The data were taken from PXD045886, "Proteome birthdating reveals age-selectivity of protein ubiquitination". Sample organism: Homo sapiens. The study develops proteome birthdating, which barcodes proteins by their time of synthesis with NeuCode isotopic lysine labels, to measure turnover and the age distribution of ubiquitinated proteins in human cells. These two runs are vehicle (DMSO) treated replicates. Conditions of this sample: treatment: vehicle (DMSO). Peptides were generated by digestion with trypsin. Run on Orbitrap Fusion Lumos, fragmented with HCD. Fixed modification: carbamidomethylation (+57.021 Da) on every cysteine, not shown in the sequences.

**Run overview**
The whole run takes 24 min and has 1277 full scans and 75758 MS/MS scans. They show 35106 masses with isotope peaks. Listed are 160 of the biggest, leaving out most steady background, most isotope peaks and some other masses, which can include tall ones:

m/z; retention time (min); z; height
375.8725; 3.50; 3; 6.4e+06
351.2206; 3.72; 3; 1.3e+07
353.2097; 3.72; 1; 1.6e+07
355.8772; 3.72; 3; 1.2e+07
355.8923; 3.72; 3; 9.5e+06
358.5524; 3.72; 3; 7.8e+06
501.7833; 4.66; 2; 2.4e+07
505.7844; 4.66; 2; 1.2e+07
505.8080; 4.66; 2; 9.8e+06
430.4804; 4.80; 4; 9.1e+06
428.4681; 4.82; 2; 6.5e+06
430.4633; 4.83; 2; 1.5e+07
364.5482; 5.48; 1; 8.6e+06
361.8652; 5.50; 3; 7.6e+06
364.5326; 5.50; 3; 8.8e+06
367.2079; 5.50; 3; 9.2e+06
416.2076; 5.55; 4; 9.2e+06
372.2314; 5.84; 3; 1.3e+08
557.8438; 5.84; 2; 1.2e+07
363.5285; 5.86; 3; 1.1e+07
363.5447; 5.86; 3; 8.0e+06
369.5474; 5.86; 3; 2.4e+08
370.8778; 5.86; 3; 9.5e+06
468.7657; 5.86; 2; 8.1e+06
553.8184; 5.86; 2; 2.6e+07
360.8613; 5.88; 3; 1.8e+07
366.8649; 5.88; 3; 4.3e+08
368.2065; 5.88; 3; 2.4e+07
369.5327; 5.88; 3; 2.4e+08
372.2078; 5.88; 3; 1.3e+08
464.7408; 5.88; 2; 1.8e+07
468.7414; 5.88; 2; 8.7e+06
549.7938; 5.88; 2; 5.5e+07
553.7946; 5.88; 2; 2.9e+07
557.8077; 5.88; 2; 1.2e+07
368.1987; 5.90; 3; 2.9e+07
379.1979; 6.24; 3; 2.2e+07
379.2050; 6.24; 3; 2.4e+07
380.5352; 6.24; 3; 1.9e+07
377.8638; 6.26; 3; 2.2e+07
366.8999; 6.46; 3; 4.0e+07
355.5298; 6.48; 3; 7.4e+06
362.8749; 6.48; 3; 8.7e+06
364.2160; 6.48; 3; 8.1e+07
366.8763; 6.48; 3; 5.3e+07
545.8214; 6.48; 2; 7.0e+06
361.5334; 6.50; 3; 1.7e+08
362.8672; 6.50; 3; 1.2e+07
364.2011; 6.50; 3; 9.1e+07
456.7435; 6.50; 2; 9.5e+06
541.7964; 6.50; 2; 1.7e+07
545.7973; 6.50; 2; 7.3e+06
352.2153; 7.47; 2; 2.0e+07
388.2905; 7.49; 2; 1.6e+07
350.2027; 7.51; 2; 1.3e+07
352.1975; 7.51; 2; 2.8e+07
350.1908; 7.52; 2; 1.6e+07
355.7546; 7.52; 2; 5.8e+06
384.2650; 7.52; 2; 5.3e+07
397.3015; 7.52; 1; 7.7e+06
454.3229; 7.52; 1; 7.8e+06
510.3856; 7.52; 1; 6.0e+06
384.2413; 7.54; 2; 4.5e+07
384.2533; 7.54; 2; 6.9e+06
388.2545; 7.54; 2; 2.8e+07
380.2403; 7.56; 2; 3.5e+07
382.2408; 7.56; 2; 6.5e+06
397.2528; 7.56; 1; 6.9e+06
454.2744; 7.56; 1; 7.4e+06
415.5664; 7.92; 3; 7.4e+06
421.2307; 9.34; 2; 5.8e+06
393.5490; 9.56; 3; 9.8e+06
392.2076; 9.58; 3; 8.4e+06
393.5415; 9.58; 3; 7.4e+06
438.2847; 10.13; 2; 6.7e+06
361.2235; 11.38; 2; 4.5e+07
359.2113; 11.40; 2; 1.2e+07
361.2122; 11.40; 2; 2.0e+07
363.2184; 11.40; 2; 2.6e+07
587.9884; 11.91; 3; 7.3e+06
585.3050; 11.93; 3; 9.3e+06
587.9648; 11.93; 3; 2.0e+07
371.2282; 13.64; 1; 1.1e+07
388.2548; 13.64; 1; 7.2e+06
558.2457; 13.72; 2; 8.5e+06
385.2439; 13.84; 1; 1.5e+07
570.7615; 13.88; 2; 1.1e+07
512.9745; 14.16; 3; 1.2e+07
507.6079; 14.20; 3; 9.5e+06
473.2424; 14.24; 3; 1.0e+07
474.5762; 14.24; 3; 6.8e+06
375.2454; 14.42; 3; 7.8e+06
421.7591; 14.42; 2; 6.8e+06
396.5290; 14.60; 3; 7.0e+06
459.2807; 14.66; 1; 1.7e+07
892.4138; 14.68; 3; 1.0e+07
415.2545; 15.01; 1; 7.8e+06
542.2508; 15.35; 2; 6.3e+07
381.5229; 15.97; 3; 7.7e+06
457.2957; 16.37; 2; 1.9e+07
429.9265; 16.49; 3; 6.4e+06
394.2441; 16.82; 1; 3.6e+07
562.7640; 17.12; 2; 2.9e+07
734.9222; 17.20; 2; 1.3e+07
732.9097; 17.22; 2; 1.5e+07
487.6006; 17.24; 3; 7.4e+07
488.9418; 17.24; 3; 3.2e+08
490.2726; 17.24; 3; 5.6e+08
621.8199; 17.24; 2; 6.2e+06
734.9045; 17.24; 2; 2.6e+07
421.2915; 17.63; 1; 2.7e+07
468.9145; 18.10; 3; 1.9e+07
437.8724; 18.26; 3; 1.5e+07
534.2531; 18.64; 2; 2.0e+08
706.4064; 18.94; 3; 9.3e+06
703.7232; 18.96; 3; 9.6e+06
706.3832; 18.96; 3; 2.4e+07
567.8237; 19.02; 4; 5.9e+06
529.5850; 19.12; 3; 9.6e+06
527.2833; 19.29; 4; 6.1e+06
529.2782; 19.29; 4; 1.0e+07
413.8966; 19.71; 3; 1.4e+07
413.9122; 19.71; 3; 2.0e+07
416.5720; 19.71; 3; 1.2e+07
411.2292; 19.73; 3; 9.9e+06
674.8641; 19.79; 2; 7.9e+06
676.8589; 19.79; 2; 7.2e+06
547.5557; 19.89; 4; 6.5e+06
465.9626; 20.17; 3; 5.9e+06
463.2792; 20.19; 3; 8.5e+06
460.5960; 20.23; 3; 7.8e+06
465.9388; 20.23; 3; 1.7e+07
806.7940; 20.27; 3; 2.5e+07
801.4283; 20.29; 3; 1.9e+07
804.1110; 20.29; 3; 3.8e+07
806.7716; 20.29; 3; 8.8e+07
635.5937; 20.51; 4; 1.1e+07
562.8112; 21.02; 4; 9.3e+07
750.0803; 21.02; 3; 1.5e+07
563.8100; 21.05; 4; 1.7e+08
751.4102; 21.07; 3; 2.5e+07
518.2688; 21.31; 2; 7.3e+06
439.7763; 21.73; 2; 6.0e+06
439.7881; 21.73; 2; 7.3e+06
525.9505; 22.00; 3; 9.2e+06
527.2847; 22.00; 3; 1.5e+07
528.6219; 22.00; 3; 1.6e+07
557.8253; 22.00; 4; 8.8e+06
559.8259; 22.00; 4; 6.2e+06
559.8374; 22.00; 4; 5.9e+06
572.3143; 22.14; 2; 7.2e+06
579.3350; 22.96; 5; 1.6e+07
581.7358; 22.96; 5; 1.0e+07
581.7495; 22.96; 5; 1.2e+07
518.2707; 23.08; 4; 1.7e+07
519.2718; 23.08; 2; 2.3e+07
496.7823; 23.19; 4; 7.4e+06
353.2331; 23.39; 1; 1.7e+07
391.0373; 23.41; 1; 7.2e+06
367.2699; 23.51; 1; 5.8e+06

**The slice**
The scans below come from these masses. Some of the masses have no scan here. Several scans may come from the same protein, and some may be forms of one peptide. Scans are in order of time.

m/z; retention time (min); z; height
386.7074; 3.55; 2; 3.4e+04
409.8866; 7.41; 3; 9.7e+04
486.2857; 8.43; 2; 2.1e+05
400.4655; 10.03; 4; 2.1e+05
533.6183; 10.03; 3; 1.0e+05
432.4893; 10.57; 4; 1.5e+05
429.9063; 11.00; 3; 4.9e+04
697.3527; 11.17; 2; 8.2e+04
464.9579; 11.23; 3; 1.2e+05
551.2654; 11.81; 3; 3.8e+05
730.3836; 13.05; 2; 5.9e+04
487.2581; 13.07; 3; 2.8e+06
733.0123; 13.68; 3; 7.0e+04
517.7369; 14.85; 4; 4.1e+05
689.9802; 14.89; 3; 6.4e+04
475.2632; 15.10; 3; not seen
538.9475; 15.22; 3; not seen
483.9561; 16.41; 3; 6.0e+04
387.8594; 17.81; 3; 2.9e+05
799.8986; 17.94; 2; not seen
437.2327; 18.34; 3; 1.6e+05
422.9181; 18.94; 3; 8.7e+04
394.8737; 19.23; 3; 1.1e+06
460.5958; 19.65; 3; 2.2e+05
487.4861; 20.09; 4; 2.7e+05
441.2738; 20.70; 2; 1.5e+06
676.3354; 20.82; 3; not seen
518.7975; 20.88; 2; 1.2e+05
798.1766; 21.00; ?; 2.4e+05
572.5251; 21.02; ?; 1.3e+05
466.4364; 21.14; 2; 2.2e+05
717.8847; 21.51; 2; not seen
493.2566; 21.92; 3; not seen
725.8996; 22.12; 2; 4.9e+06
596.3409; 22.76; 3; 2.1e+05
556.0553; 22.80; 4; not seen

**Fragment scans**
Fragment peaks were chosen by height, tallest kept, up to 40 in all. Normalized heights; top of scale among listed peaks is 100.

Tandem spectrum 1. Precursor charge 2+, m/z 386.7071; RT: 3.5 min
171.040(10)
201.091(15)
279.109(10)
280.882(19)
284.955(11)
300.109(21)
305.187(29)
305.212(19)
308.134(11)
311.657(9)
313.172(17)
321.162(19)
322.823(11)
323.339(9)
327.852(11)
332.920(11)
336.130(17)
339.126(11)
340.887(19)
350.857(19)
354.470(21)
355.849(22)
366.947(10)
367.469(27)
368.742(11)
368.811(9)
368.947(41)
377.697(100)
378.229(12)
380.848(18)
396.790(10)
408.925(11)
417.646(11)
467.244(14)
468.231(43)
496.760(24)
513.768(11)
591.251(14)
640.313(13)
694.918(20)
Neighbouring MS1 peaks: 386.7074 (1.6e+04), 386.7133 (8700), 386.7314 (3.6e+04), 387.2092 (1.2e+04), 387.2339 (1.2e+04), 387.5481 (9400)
Fragment assignments: none
What it could be: unassigned

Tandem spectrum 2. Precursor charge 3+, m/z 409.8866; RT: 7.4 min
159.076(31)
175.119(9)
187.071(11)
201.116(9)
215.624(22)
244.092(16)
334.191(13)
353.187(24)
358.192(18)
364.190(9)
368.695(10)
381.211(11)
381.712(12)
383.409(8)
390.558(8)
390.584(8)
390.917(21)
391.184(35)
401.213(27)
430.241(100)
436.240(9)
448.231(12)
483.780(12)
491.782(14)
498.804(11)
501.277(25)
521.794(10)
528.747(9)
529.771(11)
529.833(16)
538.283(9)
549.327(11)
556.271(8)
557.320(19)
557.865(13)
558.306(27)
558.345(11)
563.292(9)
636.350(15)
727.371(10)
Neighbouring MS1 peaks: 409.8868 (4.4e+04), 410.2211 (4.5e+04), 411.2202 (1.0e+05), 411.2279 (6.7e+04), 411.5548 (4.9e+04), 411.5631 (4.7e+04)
Fragment assignments: 175.119 -> y1 +R; 430.241 -> y4 +PAS; 215.624 -> y4²⁺; 501.277 -> y5 +A; 436.240 -> y7²⁺ +K[+114.0429]Q; 187.071 -> b2 +DA; 244.092 -> b3 +G; 727.371 -> b6 +LK[+114.0429]Q; 364.190 -> b6²⁺; 448.231 -> b8²⁺ +AP; 483.780 -> y8-H2O²⁺; 159.076 -> a2
What it could be: {"DAGLK[+114.0429]QAPASR": "99%"}

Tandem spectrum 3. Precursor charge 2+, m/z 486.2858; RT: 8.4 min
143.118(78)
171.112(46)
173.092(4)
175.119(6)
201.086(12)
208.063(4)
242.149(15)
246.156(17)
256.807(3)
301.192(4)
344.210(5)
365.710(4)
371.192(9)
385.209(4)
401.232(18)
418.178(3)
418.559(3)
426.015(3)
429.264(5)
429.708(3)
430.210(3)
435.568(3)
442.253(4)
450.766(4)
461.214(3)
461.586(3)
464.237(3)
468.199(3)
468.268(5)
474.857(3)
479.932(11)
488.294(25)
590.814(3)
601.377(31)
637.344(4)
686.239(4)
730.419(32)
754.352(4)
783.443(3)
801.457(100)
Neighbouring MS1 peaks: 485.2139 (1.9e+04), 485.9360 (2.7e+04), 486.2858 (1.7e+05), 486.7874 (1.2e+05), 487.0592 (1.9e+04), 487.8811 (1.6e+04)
Fragment assignments: 175.119 -> y1 +R; 246.156 -> y2 +A; 488.294 -> y3 +K[+114.0429]; 601.377 -> y4 +L; 301.192 -> y4²⁺; 730.419 -> y5 +E; 365.710 -> y5²⁺; 801.457 -> y6 +A; 401.232 -> y6²⁺; 450.766 -> y7²⁺ +V; 171.112 -> b2 +AV; 242.149 -> b3 +A; 371.192 -> b4 +E; 783.443 -> y6-H2O; 442.253 -> y7-NH3²⁺; 143.118 -> a2; 173.092 -> int(AE-CO); 201.086 -> int(AE)
What it could be: {"AVAELK[+114.0429]AR": "99%"}

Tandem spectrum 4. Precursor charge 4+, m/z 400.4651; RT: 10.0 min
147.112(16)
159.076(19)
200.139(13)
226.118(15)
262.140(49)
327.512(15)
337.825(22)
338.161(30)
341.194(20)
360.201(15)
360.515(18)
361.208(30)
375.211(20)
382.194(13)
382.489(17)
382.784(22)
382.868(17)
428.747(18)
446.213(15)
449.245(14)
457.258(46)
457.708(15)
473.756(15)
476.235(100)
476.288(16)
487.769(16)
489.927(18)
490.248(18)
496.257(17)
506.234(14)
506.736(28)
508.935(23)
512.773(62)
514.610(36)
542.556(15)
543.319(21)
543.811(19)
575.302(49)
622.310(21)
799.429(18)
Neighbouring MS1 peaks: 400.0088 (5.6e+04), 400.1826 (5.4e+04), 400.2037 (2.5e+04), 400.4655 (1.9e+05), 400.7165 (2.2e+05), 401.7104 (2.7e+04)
Fragment assignments: 147.112 -> y1 +K; 262.140 -> y2 +D; 361.208 -> y3 +V; 476.235 -> y4 +D; 575.302 -> y5 +V; 622.310 -> y11²⁺; 799.429 -> b6; 512.773 -> b8²⁺ +PQ; 375.211 -> b9³⁺ +V
What it could be: {"LK[+114.0429]EDKAPQVDVDK": "85%", "LKEDK[+114.0429]APQVDVDK": "10%"}
Same sequence; the site is what is uncertain.

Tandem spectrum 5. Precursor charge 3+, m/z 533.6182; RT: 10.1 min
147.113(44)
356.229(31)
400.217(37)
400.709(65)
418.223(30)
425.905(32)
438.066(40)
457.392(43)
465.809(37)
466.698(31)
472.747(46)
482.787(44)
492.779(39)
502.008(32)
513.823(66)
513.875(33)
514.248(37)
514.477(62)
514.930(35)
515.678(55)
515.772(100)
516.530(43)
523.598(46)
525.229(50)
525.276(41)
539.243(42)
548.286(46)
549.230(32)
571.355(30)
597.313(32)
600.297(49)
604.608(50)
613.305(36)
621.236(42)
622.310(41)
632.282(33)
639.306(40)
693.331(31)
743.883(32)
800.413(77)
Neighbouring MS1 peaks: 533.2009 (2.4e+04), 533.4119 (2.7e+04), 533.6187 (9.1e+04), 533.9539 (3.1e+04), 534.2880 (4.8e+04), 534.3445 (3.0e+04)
Fragment assignments: 147.113 -> y1 +K; 800.413 -> y7; 400.709 -> y7²⁺; 622.310 -> y11²⁺; 356.229 -> b2 +LK[+114.0429]; 600.297 -> b4 +ED; 400.217 -> b6²⁺ +KA; 613.305 -> y11-H2O²⁺
What it could be: {"LK[+114.0429]EDKAPQVDVDK": "90%"}

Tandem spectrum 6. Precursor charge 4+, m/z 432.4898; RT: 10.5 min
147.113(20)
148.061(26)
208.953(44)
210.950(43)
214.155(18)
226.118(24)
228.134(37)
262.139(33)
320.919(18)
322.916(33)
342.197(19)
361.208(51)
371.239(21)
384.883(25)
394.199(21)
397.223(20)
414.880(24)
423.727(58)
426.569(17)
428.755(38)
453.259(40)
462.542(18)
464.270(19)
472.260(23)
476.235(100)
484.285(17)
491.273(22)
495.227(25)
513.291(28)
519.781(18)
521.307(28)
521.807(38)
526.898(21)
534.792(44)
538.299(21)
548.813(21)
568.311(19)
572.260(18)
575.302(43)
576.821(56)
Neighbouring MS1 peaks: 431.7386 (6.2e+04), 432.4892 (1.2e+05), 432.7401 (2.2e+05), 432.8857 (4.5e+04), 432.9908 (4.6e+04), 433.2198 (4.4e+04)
Fragment assignments: 147.113 -> y1 +K; 262.139 -> y2 +D; 361.208 -> y3 +V; 476.235 -> y4 +D; 575.302 -> y5 +V; 464.270 -> b7²⁺; 342.197 -> b8³⁺ +P; 576.821 -> b9²⁺ +Q; 384.883 -> b9³⁺; 568.311 -> b9-NH3²⁺
What it could be: {"KLKEDK[+114.0429]APQVDVDK": "50%", "K[+114.0429]LKEDKAPQVDVDK": "40%", "KLK[+114.0429]EDKAPQVDVDK": "10%"}
Same sequence; the site is what is uncertain.

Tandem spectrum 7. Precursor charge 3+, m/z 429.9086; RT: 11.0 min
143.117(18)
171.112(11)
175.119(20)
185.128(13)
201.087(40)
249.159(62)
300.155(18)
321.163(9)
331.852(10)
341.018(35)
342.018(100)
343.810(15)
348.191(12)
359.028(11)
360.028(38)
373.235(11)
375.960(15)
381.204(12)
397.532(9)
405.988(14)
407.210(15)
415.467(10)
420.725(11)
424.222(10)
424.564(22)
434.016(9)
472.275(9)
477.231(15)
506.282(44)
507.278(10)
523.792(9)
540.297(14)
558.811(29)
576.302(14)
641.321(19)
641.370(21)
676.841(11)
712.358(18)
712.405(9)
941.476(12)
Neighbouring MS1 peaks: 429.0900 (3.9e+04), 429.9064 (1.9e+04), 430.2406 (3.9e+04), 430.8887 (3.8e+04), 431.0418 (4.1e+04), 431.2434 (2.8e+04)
Fragment assignments: 641.370 -> y6; 712.405 -> y7 +A; 506.282 -> y10²⁺ +AEV; 348.191 -> b3 +YLA; 477.231 -> b4 +E; 576.302 -> b5 +V; 249.159 -> a2; 300.155 -> int(AEV)
What it could be: {"YLAEVAAGDDK[+4.0251]K[+4.0251]": "30%"}

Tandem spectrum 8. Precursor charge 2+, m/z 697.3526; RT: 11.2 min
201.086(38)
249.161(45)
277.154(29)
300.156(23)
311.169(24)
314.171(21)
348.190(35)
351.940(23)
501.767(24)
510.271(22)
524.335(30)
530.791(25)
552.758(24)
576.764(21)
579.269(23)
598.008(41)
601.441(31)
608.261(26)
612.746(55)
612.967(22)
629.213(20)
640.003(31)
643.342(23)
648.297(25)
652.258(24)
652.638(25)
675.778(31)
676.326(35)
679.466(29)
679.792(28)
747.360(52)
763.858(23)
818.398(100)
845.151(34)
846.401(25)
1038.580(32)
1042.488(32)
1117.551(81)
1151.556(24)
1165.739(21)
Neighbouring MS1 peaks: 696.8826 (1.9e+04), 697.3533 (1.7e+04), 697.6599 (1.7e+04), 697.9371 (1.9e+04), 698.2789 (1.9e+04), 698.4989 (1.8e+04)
Fragment assignments: 676.326 -> y5; 747.360 -> y6 +A; 818.398 -> y7 +A; 1117.551 -> y10 +AEV; 277.154 -> b2 +YL; 348.190 -> b3 +A; 249.161 -> a2; 300.156 -> int(AEV); 314.171 -> int(LAE)
What it could be: {"YLAEVAAGDDK[+114.0429]K": "70%", "YLAEVAAGDDKK[+114.0429]": "20%"}
Same sequence; the site is what is uncertain.

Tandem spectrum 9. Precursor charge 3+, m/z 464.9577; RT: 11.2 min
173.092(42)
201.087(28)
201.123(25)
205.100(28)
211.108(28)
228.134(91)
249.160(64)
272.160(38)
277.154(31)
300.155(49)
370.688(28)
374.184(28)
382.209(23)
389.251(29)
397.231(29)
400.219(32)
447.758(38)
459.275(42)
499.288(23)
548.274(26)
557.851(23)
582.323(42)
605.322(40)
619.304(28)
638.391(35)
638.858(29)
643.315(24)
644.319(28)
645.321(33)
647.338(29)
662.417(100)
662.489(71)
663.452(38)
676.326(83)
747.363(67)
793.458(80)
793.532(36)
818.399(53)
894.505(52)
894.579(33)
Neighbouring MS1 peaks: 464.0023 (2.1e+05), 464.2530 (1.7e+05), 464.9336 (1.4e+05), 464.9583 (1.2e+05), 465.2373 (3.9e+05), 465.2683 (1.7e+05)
Fragment assignments: none
What it could be: unknown

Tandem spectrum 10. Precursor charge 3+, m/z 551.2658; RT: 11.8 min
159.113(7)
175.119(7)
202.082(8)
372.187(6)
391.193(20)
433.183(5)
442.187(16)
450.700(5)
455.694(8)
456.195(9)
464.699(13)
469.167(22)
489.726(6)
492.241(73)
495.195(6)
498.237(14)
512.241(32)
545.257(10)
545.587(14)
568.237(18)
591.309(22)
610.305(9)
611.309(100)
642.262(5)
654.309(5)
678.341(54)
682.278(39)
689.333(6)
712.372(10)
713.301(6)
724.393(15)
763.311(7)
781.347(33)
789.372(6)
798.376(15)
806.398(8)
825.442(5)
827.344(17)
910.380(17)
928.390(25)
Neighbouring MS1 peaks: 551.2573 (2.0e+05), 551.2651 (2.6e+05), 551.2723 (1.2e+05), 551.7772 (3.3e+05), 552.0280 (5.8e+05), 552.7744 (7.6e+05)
Fragment assignments: 512.241 -> y4; 611.309 -> y5 +V; 724.393 -> y6 +I; 825.442 -> y7 +T; 642.262 -> b6; 713.301 -> b7 +A; 827.344 -> b8 +N; 928.390 -> b9 +T; 464.699 -> b9²⁺; 910.380 -> b9-H2O; 455.694 -> b9-H2O²⁺; 545.257 -> prec-H2O³⁺; 545.587 -> prec-NH3³⁺
What it could be: {"FNAHGDANTIVCNSK[+4.0251]": "90%"}

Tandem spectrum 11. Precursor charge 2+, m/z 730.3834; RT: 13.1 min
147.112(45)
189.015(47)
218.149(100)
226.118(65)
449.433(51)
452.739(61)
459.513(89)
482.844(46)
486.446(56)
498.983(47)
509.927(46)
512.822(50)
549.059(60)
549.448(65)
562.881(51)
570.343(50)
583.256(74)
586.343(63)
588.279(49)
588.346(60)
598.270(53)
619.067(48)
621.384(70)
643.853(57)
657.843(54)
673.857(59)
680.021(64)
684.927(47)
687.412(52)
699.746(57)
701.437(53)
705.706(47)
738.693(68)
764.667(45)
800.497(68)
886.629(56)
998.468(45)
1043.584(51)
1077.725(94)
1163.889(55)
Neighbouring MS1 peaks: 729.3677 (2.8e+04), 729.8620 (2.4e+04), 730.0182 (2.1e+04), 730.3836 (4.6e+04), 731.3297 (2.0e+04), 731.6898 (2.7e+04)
Fragment assignments: 147.112 -> y1 +K; 218.149 -> y2 +A; 588.346 -> y4 +QK[+114.0429]; 687.412 -> y5 +V; 800.497 -> y6 +L; 1043.584 -> y8 +NE; 586.343 -> y9²⁺ +K; 643.853 -> y10²⁺ +D
What it could be: {"[+42.0106]-MDKNELVQK[+114.0429]AK": "98%"}

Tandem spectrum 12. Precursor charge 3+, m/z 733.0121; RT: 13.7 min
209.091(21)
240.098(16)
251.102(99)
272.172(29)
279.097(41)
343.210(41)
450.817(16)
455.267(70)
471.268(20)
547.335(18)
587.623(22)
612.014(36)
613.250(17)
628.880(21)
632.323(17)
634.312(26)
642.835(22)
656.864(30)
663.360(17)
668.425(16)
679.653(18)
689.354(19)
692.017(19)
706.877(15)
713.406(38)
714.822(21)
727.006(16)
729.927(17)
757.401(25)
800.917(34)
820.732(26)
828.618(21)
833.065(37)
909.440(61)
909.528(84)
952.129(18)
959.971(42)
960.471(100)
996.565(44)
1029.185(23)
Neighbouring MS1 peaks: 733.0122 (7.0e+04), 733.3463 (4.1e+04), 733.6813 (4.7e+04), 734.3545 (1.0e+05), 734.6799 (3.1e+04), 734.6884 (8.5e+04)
Fragment assignments: 272.172 -> y2 +PR; 343.210 -> y3 +A; 471.268 -> y4 +Q; 713.406 -> y5 +K[+114.0429]; 909.528 -> y7 +PV; 455.267 -> y7²⁺; 996.565 -> y8 +S; 663.360 -> y11²⁺ +ESL; 706.877 -> y12²⁺ +S; 757.401 -> y13²⁺ +T; 800.917 -> y14²⁺ +S; 909.440 -> y16²⁺ +GC; 959.971 -> y17²⁺ +T; 279.097 -> b2 +DY; 251.102 -> a2; 727.006 -> prec-H2O³⁺
What it could be: {"DYTGCSTSESLSPVK[+114.0429]QAPR": "99%"}

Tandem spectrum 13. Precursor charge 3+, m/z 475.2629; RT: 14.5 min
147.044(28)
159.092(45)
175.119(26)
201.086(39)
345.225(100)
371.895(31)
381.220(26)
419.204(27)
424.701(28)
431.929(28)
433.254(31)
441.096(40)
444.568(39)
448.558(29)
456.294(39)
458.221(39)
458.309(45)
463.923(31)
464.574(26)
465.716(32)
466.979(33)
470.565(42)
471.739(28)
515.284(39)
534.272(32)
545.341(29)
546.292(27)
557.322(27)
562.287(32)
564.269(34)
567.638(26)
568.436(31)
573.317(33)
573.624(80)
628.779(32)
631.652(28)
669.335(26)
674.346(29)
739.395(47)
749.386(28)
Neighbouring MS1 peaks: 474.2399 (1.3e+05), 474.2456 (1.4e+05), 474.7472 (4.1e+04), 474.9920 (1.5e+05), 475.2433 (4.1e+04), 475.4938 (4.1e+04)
Fragment assignments: none
What it could be: no reliable match

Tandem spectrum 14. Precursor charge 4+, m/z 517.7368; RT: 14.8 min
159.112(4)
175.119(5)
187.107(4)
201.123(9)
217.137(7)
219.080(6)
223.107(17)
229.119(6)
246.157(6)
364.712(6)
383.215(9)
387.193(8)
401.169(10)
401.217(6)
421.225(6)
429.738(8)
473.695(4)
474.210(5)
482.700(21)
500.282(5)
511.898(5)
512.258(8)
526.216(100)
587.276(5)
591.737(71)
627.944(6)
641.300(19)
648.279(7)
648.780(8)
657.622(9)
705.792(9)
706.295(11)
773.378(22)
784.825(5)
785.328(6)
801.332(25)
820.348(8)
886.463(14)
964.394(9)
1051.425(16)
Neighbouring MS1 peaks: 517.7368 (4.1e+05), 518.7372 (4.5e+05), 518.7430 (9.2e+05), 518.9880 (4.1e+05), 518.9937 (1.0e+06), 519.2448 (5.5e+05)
Fragment assignments: 175.119 -> y1 +R; 246.157 -> y2 +A; 383.215 -> y3 +H; 512.258 -> y4 +E; 641.300 -> y5 +E; 801.332 -> y6 +C; 401.169 -> y6²⁺; 964.394 -> y7 +Y; 482.700 -> y7²⁺; 1051.425 -> y8 +S; 526.216 -> y8²⁺; 591.737 -> y9²⁺ +M; 648.279 -> y10²⁺ +L; 705.792 -> y11²⁺ +D; 784.825 -> y13²⁺ +SA; 820.348 -> y14²⁺ +A; 627.944 -> y15³⁺ +K[+114.0429]; 187.107 -> b2 +VS; 500.282 -> b4 +K[+114.0429]A; 773.378 -> b7 +SAD; 387.193 -> b7²⁺; 886.463 -> b8 +L; 473.695 -> y7-H2O²⁺; 159.112 -> a2; 201.123 -> int(DL-CO); 219.080 -> int(MS); 229.119 -> int(DL); 401.217 -> int(SK[+114.0429]A); 648.780 -> y10²⁺ 13C; 706.295 -> y11²⁺ 13C; 785.328 -> y13²⁺ 13C
What it could be: {"VSK[+114.0429]ASADLMSYCEEHAR": "99%"}

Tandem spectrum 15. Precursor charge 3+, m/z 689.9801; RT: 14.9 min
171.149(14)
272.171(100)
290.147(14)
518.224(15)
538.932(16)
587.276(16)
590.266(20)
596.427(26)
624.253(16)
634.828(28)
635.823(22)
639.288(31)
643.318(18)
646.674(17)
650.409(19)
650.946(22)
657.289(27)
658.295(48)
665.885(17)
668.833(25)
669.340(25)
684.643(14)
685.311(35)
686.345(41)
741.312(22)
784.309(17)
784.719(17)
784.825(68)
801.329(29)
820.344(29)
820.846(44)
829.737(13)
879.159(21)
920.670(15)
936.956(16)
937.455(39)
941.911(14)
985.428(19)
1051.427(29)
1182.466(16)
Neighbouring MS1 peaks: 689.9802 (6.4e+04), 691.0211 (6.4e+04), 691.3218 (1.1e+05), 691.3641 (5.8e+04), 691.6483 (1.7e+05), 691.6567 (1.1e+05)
The same neutral mass as scan 14, at another charge and at about the same time. Shared peaks include scan 14's y6, y8, y13²⁺ and y14²⁺.
Fragment assignments: 801.329 -> y6; 1051.427 -> y8 +SY; 1182.466 -> y9 +M; 741.312 -> y12²⁺ +ADL; 784.825 -> y13²⁺ +S; 820.344 -> y14²⁺ +A; 784.309 -> y6-NH3; 820.846 -> y14²⁺ 13C
What it could be: {"VSK[+114.0429]ASADLMSYCEEHAR": "90%"}

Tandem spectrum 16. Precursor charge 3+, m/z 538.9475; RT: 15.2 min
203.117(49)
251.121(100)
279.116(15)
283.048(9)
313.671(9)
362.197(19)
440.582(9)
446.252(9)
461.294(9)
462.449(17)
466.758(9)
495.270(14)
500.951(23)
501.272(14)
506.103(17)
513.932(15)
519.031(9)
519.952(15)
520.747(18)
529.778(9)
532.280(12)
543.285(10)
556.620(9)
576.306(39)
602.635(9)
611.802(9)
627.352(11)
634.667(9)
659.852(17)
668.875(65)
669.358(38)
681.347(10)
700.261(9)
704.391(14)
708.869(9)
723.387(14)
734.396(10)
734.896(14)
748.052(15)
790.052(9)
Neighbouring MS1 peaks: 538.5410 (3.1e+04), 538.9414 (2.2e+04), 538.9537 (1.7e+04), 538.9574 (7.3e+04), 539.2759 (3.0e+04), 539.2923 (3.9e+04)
Fragment assignments: 576.306 -> y5-H2O
What it could be: {"TGR[+6.0201]TGM[+15.9949]LPANYVEAI": "30%", "TGR[+6.0201]TGMLP[+15.9949]ANYVEAI": "20%"}
Same sequence; the site is what is uncertain.

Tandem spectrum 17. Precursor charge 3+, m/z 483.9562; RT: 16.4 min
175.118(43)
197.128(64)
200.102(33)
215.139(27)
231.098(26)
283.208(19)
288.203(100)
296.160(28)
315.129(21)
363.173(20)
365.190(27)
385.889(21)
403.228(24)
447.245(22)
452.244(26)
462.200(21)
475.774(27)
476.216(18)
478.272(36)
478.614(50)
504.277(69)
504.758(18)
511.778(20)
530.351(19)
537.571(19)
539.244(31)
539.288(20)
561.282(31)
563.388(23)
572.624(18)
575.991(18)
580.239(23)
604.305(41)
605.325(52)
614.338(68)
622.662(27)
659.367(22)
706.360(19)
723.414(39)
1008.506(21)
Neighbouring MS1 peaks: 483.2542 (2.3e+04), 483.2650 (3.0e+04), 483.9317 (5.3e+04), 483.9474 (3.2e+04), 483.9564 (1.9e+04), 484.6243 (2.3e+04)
Fragment assignments: none
What it could be: no peptide assigned

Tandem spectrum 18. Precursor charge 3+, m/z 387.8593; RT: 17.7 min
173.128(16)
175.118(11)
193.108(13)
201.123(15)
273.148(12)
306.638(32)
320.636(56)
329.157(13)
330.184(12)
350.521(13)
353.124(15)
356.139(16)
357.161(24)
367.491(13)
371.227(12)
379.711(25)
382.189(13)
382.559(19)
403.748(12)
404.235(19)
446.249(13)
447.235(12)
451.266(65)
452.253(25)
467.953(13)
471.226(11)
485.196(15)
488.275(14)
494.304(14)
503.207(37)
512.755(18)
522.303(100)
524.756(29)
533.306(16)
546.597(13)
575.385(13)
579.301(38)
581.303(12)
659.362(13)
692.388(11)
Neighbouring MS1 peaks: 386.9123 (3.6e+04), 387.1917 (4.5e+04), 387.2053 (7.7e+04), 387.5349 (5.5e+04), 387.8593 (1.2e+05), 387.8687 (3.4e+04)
Fragment assignments: 175.118 -> y1 +R; 451.266 -> y3 +YI; 522.303 -> y4 +A; 659.362 -> y5 +H; 330.184 -> y5²⁺; 447.235 -> y7²⁺ +SF; 512.755 -> y8²⁺ +M; 356.139 -> b3 +HMS; 503.207 -> b4 +F; 320.636 -> b5²⁺ +H; 485.196 -> b4-H2O
What it could be: {"HMSFHAYIR": "99%"}

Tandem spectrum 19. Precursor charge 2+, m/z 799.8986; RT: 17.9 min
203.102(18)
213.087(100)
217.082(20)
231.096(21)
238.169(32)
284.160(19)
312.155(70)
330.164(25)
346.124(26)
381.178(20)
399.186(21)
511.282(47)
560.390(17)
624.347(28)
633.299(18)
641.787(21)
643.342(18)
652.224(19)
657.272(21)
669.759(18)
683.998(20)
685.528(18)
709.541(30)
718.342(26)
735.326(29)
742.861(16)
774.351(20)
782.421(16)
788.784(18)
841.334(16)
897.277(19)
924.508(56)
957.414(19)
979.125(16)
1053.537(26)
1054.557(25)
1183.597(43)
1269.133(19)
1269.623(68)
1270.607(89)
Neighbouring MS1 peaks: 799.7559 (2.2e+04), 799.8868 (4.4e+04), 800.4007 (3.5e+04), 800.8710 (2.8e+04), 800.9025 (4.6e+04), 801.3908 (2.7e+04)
Fragment assignments: 238.169 -> y2 +SK[+4.0251]; 511.282 -> y4 +CL; 924.508 -> y8; 1269.623 -> y11 +SEE; 231.096 -> b2 +ET; 330.164 -> b3 +V; 213.087 -> b2-H2O; 312.155 -> b3-H2O; 399.186 -> b4-H2O; 657.272 -> b6-H2O; 957.414 -> b9-H2O; 203.102 -> a2; 217.082 -> int(SE); 346.124 -> int(SEE)
What it could be: {"ETVSEESNVLCLSK[+4.0251]": "90%"}

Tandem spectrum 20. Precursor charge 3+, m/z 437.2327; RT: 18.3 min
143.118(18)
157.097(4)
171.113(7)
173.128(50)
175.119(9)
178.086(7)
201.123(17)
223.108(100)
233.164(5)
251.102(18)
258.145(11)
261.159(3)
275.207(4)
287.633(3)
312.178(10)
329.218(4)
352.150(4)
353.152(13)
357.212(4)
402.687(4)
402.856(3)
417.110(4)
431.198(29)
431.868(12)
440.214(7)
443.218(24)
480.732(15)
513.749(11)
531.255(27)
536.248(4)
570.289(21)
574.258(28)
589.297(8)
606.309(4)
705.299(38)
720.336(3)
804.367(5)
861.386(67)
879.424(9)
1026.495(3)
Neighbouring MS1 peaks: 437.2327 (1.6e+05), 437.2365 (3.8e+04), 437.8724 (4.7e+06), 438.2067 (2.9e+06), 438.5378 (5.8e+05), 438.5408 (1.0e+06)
Fragment assignments: 275.207 -> y2 +KK; 606.309 -> y5 +SED; 879.424 -> y7 +CL; 440.214 -> y7²⁺; 1026.495 -> y8 +F; 513.749 -> y8²⁺; 570.289 -> y9²⁺ +L; 171.113 -> b2 +AV; 143.118 -> a2
What it could be: {"AVLFCLSEDKK": "90%"}
Probable co-eluting peptide: SYTVGVMMMHR, charge 3, m/z 437.87; its peaks: 175.119 -> y1; 251.102 -> b2; 312.178 -> y2; 352.150 -> b3; 443.218 -> y3; 574.258 -> y4; 705.299 -> y5; 804.367 -> y6; 861.386 -> y7

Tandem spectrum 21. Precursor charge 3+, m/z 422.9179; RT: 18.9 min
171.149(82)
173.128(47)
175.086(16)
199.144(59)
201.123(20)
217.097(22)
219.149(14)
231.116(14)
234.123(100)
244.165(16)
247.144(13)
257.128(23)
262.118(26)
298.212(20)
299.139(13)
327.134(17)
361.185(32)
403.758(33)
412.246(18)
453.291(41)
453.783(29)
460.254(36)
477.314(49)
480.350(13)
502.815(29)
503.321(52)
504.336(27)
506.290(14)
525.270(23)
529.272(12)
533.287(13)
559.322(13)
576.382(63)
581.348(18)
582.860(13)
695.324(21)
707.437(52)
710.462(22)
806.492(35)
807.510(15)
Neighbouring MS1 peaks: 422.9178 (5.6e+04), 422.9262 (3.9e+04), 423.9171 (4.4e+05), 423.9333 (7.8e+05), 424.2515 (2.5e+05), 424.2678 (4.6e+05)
Fragment assignments: 502.815 -> y9²⁺; 262.118 -> b2 +NF; 361.185 -> b3 +V; 460.254 -> b4 +V; 559.322 -> b5 +V; 234.123 -> a2; 298.212 -> int(VVV); 503.321 -> y9²⁺ 13C
What it could be: {"NFVVVMVTKTK with an M+1 precursor": "30%"}

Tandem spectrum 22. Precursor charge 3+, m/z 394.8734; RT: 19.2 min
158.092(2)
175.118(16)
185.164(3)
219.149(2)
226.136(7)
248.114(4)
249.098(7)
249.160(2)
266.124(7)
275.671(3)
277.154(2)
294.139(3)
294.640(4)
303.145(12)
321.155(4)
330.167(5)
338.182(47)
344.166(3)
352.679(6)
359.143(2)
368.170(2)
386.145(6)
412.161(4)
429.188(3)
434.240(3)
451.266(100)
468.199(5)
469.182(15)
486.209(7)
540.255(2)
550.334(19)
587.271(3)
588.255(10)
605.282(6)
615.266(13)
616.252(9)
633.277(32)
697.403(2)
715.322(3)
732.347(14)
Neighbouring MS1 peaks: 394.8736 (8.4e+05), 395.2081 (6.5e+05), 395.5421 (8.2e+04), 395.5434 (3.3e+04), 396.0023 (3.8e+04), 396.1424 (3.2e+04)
Fragment assignments: 175.118 -> y1 +R; 338.182 -> y2 +Y; 451.266 -> y3 +L; 226.136 -> y3²⁺; 550.334 -> y4 +V; 275.671 -> y4²⁺; 697.403 -> y5 +F; 266.124 -> b2 +QH; 429.188 -> b3 +Y; 486.209 -> b4 +G; 633.277 -> b5 +F; 732.347 -> b6 +V; 158.092 -> y1-NH3; 321.155 -> y2-NH3; 434.240 -> y3-NH3; 248.114 -> b2-H2O; 249.098 -> b2-NH3; 412.161 -> b3-NH3; 468.199 -> b4-H2O; 469.182 -> b4-NH3; 615.266 -> b5-H2O; 616.252 -> b5-NH3; 715.322 -> b6-NH3; 605.282 -> a5; 249.160 -> int(LY-CO); 277.154 -> int(LY)
What it could be: {"QHYGFVLYR": "99%"}

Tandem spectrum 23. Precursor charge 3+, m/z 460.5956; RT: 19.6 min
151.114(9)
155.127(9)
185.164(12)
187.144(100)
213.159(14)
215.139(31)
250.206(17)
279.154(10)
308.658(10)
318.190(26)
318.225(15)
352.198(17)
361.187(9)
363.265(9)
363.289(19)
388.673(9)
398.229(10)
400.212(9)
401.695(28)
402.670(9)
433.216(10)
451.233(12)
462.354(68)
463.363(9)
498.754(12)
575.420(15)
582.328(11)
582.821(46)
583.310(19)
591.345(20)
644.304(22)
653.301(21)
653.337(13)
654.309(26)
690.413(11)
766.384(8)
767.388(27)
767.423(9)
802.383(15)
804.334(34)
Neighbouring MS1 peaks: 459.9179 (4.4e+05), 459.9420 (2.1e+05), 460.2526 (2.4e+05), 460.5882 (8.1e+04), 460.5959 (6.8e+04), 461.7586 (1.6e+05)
Fragment assignments: 591.345 -> y4; 690.413 -> y5 +V; 361.187 -> b3 +NFV
What it could be: {"NFVVVMVTKTK[+114.0429]": "50%", "NFVVVMVTK[+114.0429]TK": "35%"}
Same sequence; the site is what is uncertain.

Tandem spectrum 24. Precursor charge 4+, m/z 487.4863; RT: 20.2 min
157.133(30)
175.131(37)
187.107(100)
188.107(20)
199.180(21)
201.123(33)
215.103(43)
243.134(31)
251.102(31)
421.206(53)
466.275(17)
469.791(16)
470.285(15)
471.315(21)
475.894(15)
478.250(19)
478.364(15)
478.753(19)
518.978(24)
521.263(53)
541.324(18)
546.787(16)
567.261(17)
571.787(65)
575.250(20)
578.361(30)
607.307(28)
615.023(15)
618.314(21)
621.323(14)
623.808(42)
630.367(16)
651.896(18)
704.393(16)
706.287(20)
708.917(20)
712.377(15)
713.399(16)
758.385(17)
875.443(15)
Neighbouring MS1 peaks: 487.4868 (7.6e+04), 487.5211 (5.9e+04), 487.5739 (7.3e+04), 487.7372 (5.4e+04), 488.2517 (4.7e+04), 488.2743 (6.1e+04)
Fragment assignments: 607.307 -> y5; 421.206 -> y7²⁺ +AY; 521.263 -> y9²⁺ +SL; 571.787 -> y10²⁺ +T; 621.323 -> y11²⁺ +V; 575.250 -> b5; 706.287 -> b6 +M
What it could be: {"ATCIEMVTSLAYTHHGR": "90%"}

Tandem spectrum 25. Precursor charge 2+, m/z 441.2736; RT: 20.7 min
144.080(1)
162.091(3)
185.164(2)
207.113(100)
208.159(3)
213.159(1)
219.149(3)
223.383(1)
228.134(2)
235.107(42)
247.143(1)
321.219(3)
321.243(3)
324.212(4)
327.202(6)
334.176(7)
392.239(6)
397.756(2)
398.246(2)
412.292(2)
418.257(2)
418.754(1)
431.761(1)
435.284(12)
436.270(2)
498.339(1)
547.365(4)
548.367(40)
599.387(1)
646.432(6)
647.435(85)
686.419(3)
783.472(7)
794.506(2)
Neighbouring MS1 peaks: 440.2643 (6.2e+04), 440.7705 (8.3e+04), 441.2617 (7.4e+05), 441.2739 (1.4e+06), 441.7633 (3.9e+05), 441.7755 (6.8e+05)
Fragment assignments: 208.159 -> y2 +GK[+4.0251]; 321.243 -> y3 +L; 435.284 -> y4 +N; 548.367 -> y5 +L; 647.435 -> y6 +V; 794.506 -> y7 +F; 397.756 -> y7²⁺; 235.107 -> b2 +SF; 334.176 -> b3 +V; 418.257 -> y4-NH3; 207.113 -> a2; 185.164 -> int(VL-CO); 213.159 -> int(VL); 219.149 -> int(FV-CO); 228.134 -> int(LN); 247.143 -> int(FV); 327.202 -> int(VLN)
What it could be: {"SFVLNLGK[+4.0251]": "99%"}

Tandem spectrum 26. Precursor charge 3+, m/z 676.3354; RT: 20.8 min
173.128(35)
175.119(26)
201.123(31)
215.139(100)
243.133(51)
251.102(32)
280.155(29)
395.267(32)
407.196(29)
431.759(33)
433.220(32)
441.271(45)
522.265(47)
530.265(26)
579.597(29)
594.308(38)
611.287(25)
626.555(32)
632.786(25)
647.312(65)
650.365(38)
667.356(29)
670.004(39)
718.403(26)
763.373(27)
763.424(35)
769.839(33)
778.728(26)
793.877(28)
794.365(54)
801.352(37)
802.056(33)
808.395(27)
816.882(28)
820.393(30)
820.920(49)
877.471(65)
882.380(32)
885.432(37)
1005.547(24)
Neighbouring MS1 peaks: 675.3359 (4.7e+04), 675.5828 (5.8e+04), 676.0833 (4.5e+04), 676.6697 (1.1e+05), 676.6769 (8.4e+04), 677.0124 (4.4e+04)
Fragment assignments: 650.365 -> y5; 1005.547 -> y8 +QNL; 793.877 -> y13²⁺; 243.133 -> b2 +EI; 441.271 -> b4 +VV; 215.139 -> a2
What it could be: {"EIVVTDYSDQNLQELEK[+4.0251]": "40%"}

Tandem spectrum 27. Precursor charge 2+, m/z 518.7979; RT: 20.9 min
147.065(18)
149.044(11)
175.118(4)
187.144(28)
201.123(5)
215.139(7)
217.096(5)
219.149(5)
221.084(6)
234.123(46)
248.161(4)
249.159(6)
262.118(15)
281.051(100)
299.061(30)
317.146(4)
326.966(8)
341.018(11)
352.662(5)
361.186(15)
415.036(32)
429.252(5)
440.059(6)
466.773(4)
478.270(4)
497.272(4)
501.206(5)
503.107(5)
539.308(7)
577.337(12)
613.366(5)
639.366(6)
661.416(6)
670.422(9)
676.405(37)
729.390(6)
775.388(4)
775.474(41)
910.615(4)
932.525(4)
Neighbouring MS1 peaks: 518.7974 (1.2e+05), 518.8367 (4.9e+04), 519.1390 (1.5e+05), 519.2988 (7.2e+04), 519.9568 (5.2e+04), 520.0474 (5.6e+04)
Fragment assignments: 248.161 -> y2 +TK; 478.270 -> y4 +MV; 577.337 -> y5 +V; 676.405 -> y6 +V; 775.474 -> y7 +V; 262.118 -> b2 +NF; 361.186 -> b3 +V; 234.123 -> a2; 429.252 -> int(VVVM)
What it could be: {"NFVVVMVTK": "99%"}

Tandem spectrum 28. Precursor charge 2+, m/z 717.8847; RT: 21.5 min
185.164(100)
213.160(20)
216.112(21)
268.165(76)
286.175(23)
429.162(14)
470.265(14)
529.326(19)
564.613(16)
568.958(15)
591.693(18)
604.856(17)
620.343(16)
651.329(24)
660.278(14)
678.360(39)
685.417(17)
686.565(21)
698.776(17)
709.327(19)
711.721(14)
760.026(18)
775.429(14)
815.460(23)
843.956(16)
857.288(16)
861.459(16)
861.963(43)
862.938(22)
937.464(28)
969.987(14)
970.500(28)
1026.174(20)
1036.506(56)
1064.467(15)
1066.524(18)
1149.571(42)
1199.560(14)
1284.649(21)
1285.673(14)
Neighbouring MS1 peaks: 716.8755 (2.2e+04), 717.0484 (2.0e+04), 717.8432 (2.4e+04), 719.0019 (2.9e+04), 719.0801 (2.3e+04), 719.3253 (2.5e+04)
Fragment assignments: 775.429 -> y6; 1036.506 -> y8 +CT; 286.175 -> b3 +ATI; 268.165 -> b3-H2O
What it could be: {"ATILCTSYVQFK[+4.0251]": "80%"}

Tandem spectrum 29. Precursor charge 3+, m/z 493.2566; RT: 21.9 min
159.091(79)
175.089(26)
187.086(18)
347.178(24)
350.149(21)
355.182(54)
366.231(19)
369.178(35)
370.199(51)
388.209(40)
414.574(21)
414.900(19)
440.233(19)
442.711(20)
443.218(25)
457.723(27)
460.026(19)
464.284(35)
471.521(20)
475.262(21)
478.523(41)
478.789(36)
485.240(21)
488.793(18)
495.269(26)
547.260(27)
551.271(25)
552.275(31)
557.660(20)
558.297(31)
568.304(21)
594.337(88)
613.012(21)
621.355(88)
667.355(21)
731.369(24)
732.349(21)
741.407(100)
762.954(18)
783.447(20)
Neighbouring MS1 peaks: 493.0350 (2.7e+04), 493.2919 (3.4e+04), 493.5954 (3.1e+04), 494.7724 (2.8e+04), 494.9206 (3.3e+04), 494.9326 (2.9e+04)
Fragment assignments: 366.231 -> y3 +SQK[+4.0251]; 495.269 -> y4 +E; 594.337 -> y5 +V; 741.407 -> y6 +F; 388.209 -> b3 +HLH; 551.271 -> b4 +Y; 369.178 -> b5²⁺ +W; 442.711 -> b6²⁺ +F; 370.199 -> b3-H2O; 159.091 -> immonium W
What it could be: {"HLHYWFVESQK[+4.0251]": "99%"}

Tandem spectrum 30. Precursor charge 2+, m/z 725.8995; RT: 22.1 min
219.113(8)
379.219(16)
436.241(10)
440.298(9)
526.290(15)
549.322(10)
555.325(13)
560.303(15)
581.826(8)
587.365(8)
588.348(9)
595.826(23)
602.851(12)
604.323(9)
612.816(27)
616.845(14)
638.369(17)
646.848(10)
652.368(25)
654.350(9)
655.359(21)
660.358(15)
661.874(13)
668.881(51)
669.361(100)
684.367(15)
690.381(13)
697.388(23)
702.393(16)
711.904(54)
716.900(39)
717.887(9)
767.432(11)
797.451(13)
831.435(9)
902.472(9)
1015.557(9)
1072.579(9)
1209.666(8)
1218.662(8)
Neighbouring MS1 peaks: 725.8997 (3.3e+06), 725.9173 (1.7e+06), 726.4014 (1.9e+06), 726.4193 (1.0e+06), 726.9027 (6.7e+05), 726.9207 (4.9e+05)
Fragment assignments: 612.816 -> y11²⁺; 669.361 -> y12²⁺ +L; 831.435 -> b7; 902.472 -> b8 +A; 1072.579 -> b10 +GL; 660.358 -> y12-H2O²⁺; 767.432 -> b7-CH4SO; 716.900 -> prec-H2O²⁺
What it could be: {"ILTVQEM[+15.9949]AGLNNK[+4.0251]": "20%", "PGLAPAGMEPARKR": "15%"}
More than one peptide fits the precursor and some of the fragments.

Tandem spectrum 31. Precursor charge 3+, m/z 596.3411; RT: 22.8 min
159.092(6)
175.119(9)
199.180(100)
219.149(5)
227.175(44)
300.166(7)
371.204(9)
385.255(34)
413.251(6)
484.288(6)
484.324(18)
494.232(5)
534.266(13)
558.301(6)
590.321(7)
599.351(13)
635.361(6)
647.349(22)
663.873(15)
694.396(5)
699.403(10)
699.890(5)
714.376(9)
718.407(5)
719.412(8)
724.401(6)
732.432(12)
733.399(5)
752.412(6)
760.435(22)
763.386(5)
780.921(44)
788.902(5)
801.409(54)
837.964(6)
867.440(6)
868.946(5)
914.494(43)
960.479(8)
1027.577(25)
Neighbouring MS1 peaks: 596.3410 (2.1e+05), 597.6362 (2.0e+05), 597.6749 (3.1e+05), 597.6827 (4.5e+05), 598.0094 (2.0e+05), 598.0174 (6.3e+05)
Fragment assignments: 175.119 -> y1 +R; 385.255 -> y3 +PI; 484.324 -> y4 +V; 599.351 -> y5 +D; 714.376 -> y6 +D; 801.409 -> y7 +S; 914.494 -> y8 +L; 1027.577 -> y9 +I; 635.361 -> y10²⁺ +K[+114.0429]; 663.873 -> y11²⁺ +G; 780.921 -> y13²⁺ +YA; 227.175 -> b2 +LI; 760.435 -> b6; 199.180 -> a2; 300.166 -> int(GK[+114.0429]); 371.204 -> int(AGK[+114.0429]); 413.251 -> int(GK[+114.0429]I); 484.288 -> int(AGK[+114.0429]I); 534.266 -> int(YAGK[+114.0429])
What it could be: {"LIYAGK[+114.0429]ILSDDVPIR": "99%"}

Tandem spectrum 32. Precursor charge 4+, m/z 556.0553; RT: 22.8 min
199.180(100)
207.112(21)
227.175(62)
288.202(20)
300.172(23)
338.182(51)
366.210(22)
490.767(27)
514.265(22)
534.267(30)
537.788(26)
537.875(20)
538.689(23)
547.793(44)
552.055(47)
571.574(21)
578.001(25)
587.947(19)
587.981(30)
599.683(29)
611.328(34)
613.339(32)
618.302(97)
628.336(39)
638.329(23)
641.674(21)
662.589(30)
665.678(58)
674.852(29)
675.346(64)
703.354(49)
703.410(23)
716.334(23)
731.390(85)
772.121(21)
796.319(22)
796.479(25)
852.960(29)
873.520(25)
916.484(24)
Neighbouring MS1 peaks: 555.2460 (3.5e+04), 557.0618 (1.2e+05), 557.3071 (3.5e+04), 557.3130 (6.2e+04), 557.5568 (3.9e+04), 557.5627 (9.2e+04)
Fragment assignments: 338.182 -> y2 +YR; 618.302 -> y10²⁺; 674.852 -> y11²⁺ +L; 731.390 -> y12²⁺ +I; 916.484 -> y15²⁺ +AGK[+114.0429]; 611.328 -> y15³⁺; 665.678 -> y16³⁺ +Y; 227.175 -> b2 +LI; 873.520 -> b7; 199.180 -> a2; 534.267 -> int(YAGK[+114.0429])
What it could be: {"LIYAGK[+114.0429]ILSDDVPIRDYR": "90%"}

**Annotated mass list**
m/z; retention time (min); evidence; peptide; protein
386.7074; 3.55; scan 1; unassigned; -
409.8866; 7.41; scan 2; DAGLK[+114.0429]QAPASR; SEPTIN9
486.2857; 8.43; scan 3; AVAELK[+114.0429]AR; GARS1
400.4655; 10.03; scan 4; LK[+114.0429]EDKAPQVDVDK (site uncertain); GARS1
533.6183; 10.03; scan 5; LK[+114.0429]EDKAPQVDVDK; GARS1
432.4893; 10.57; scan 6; KLKEDK[+114.0429]APQVDVDK (site uncertain); GARS1
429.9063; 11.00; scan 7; YLAEVAAGDDK[+4.0251]K[+4.0251] (only a guess); YWHAZ, if the peptide is right
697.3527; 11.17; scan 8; YLAEVAAGDDK[+114.0429]K (site uncertain); YWHAZ
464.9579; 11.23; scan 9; unassigned; -
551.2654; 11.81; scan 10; FNAHGDANTIVCNSK[+4.0251]; LGALS1
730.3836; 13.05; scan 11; [+42.0106]-MDKNELVQK[+114.0429]AK; YWHAZ
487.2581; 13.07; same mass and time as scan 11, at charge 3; [+42.0106]-MDKNELVQK[+114.0429]AK; YWHAZ
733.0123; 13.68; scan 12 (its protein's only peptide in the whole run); DYTGCSTSESLSPVK[+114.0429]QAPR; MPZL1 (rests on one peptide)
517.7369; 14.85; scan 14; VSK[+114.0429]ASADLMSYCEEHAR; GNG12
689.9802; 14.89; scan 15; VSK[+114.0429]ASADLMSYCEEHAR; GNG12
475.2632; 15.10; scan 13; unassigned; -
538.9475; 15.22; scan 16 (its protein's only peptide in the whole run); TGR[+6.0201]TGM[+15.9949]LPANYVEAI (only a guess); NEB, if the peptide is right (rests on one peptide)
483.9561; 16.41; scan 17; unassigned; -
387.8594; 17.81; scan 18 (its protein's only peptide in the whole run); HMSFHAYIR; NPLOC4 (rests on one peptide)
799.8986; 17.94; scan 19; ETVSEESNVLCLSK[+4.0251]; EEF2
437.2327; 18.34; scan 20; AVLFCLSEDKK; CFL1
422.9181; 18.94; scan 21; NFVVVMVTKTK with an M+1 precursor (only a guess); RAD23A, if the peptide is right
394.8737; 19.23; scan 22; QHYGFVLYR; GLB1
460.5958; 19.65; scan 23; NFVVVMVTKTK[+114.0429] (site uncertain); RAD23A
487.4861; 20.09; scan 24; ATCIEMVTSLAYTHHGR; PSMD5
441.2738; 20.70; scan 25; SFVLNLGK[+4.0251]; LGALS1
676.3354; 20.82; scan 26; EIVVTDYSDQNLQELEK[+4.0251] (only a guess); NNMT, if the peptide is right
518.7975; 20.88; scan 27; NFVVVMVTK; RAD23A (or a close relative)
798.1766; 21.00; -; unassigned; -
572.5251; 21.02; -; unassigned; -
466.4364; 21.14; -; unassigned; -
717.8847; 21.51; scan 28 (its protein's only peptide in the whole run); ATILCTSYVQFK[+4.0251] (uncertain); RPA3, if the peptide is right (rests on one peptide)
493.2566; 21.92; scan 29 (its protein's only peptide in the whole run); HLHYWFVESQK[+4.0251]; CTSA (rests on one peptide)
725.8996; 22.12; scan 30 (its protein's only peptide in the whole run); ILTVQEM[+15.9949]AGLNNK[+4.0251] (only a guess); MORC4, if the peptide is right (rests on one peptide)
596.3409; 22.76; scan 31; LIYAGK[+114.0429]ILSDDVPIR; RAD23A
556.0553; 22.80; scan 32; LIYAGK[+114.0429]ILSDDVPIRDYR; RAD23A

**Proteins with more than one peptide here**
- Scans 3, 4, 5 and 6: 3 peptides of Glycine--tRNA ligase (GARS1, P41250). These scans cover residues 80-101 of its 739 residues.
- Scans 8 and 11: 2 peptides of 14-3-3 protein zeta/delta (YWHAZ, P63104). These scans cover residues 1-11 and 128-139 of its 245 residues. Scan 7 may belong here too.
- Scans 10 and 25: 2 peptides of Galectin-1 (LGALS1, P09382). These scans cover residues 30-37 and 50-64 of its 135 residues.
- Scans 23, 27, 31 and 32: 4 peptides of UV excision repair protein RAD23 homolog A (RAD23A, P54725). These scans cover residues 48-65 and 70-80 of its 363 residues. 1 of the peptides could also come from a close relative. Scan 21 may belong here too.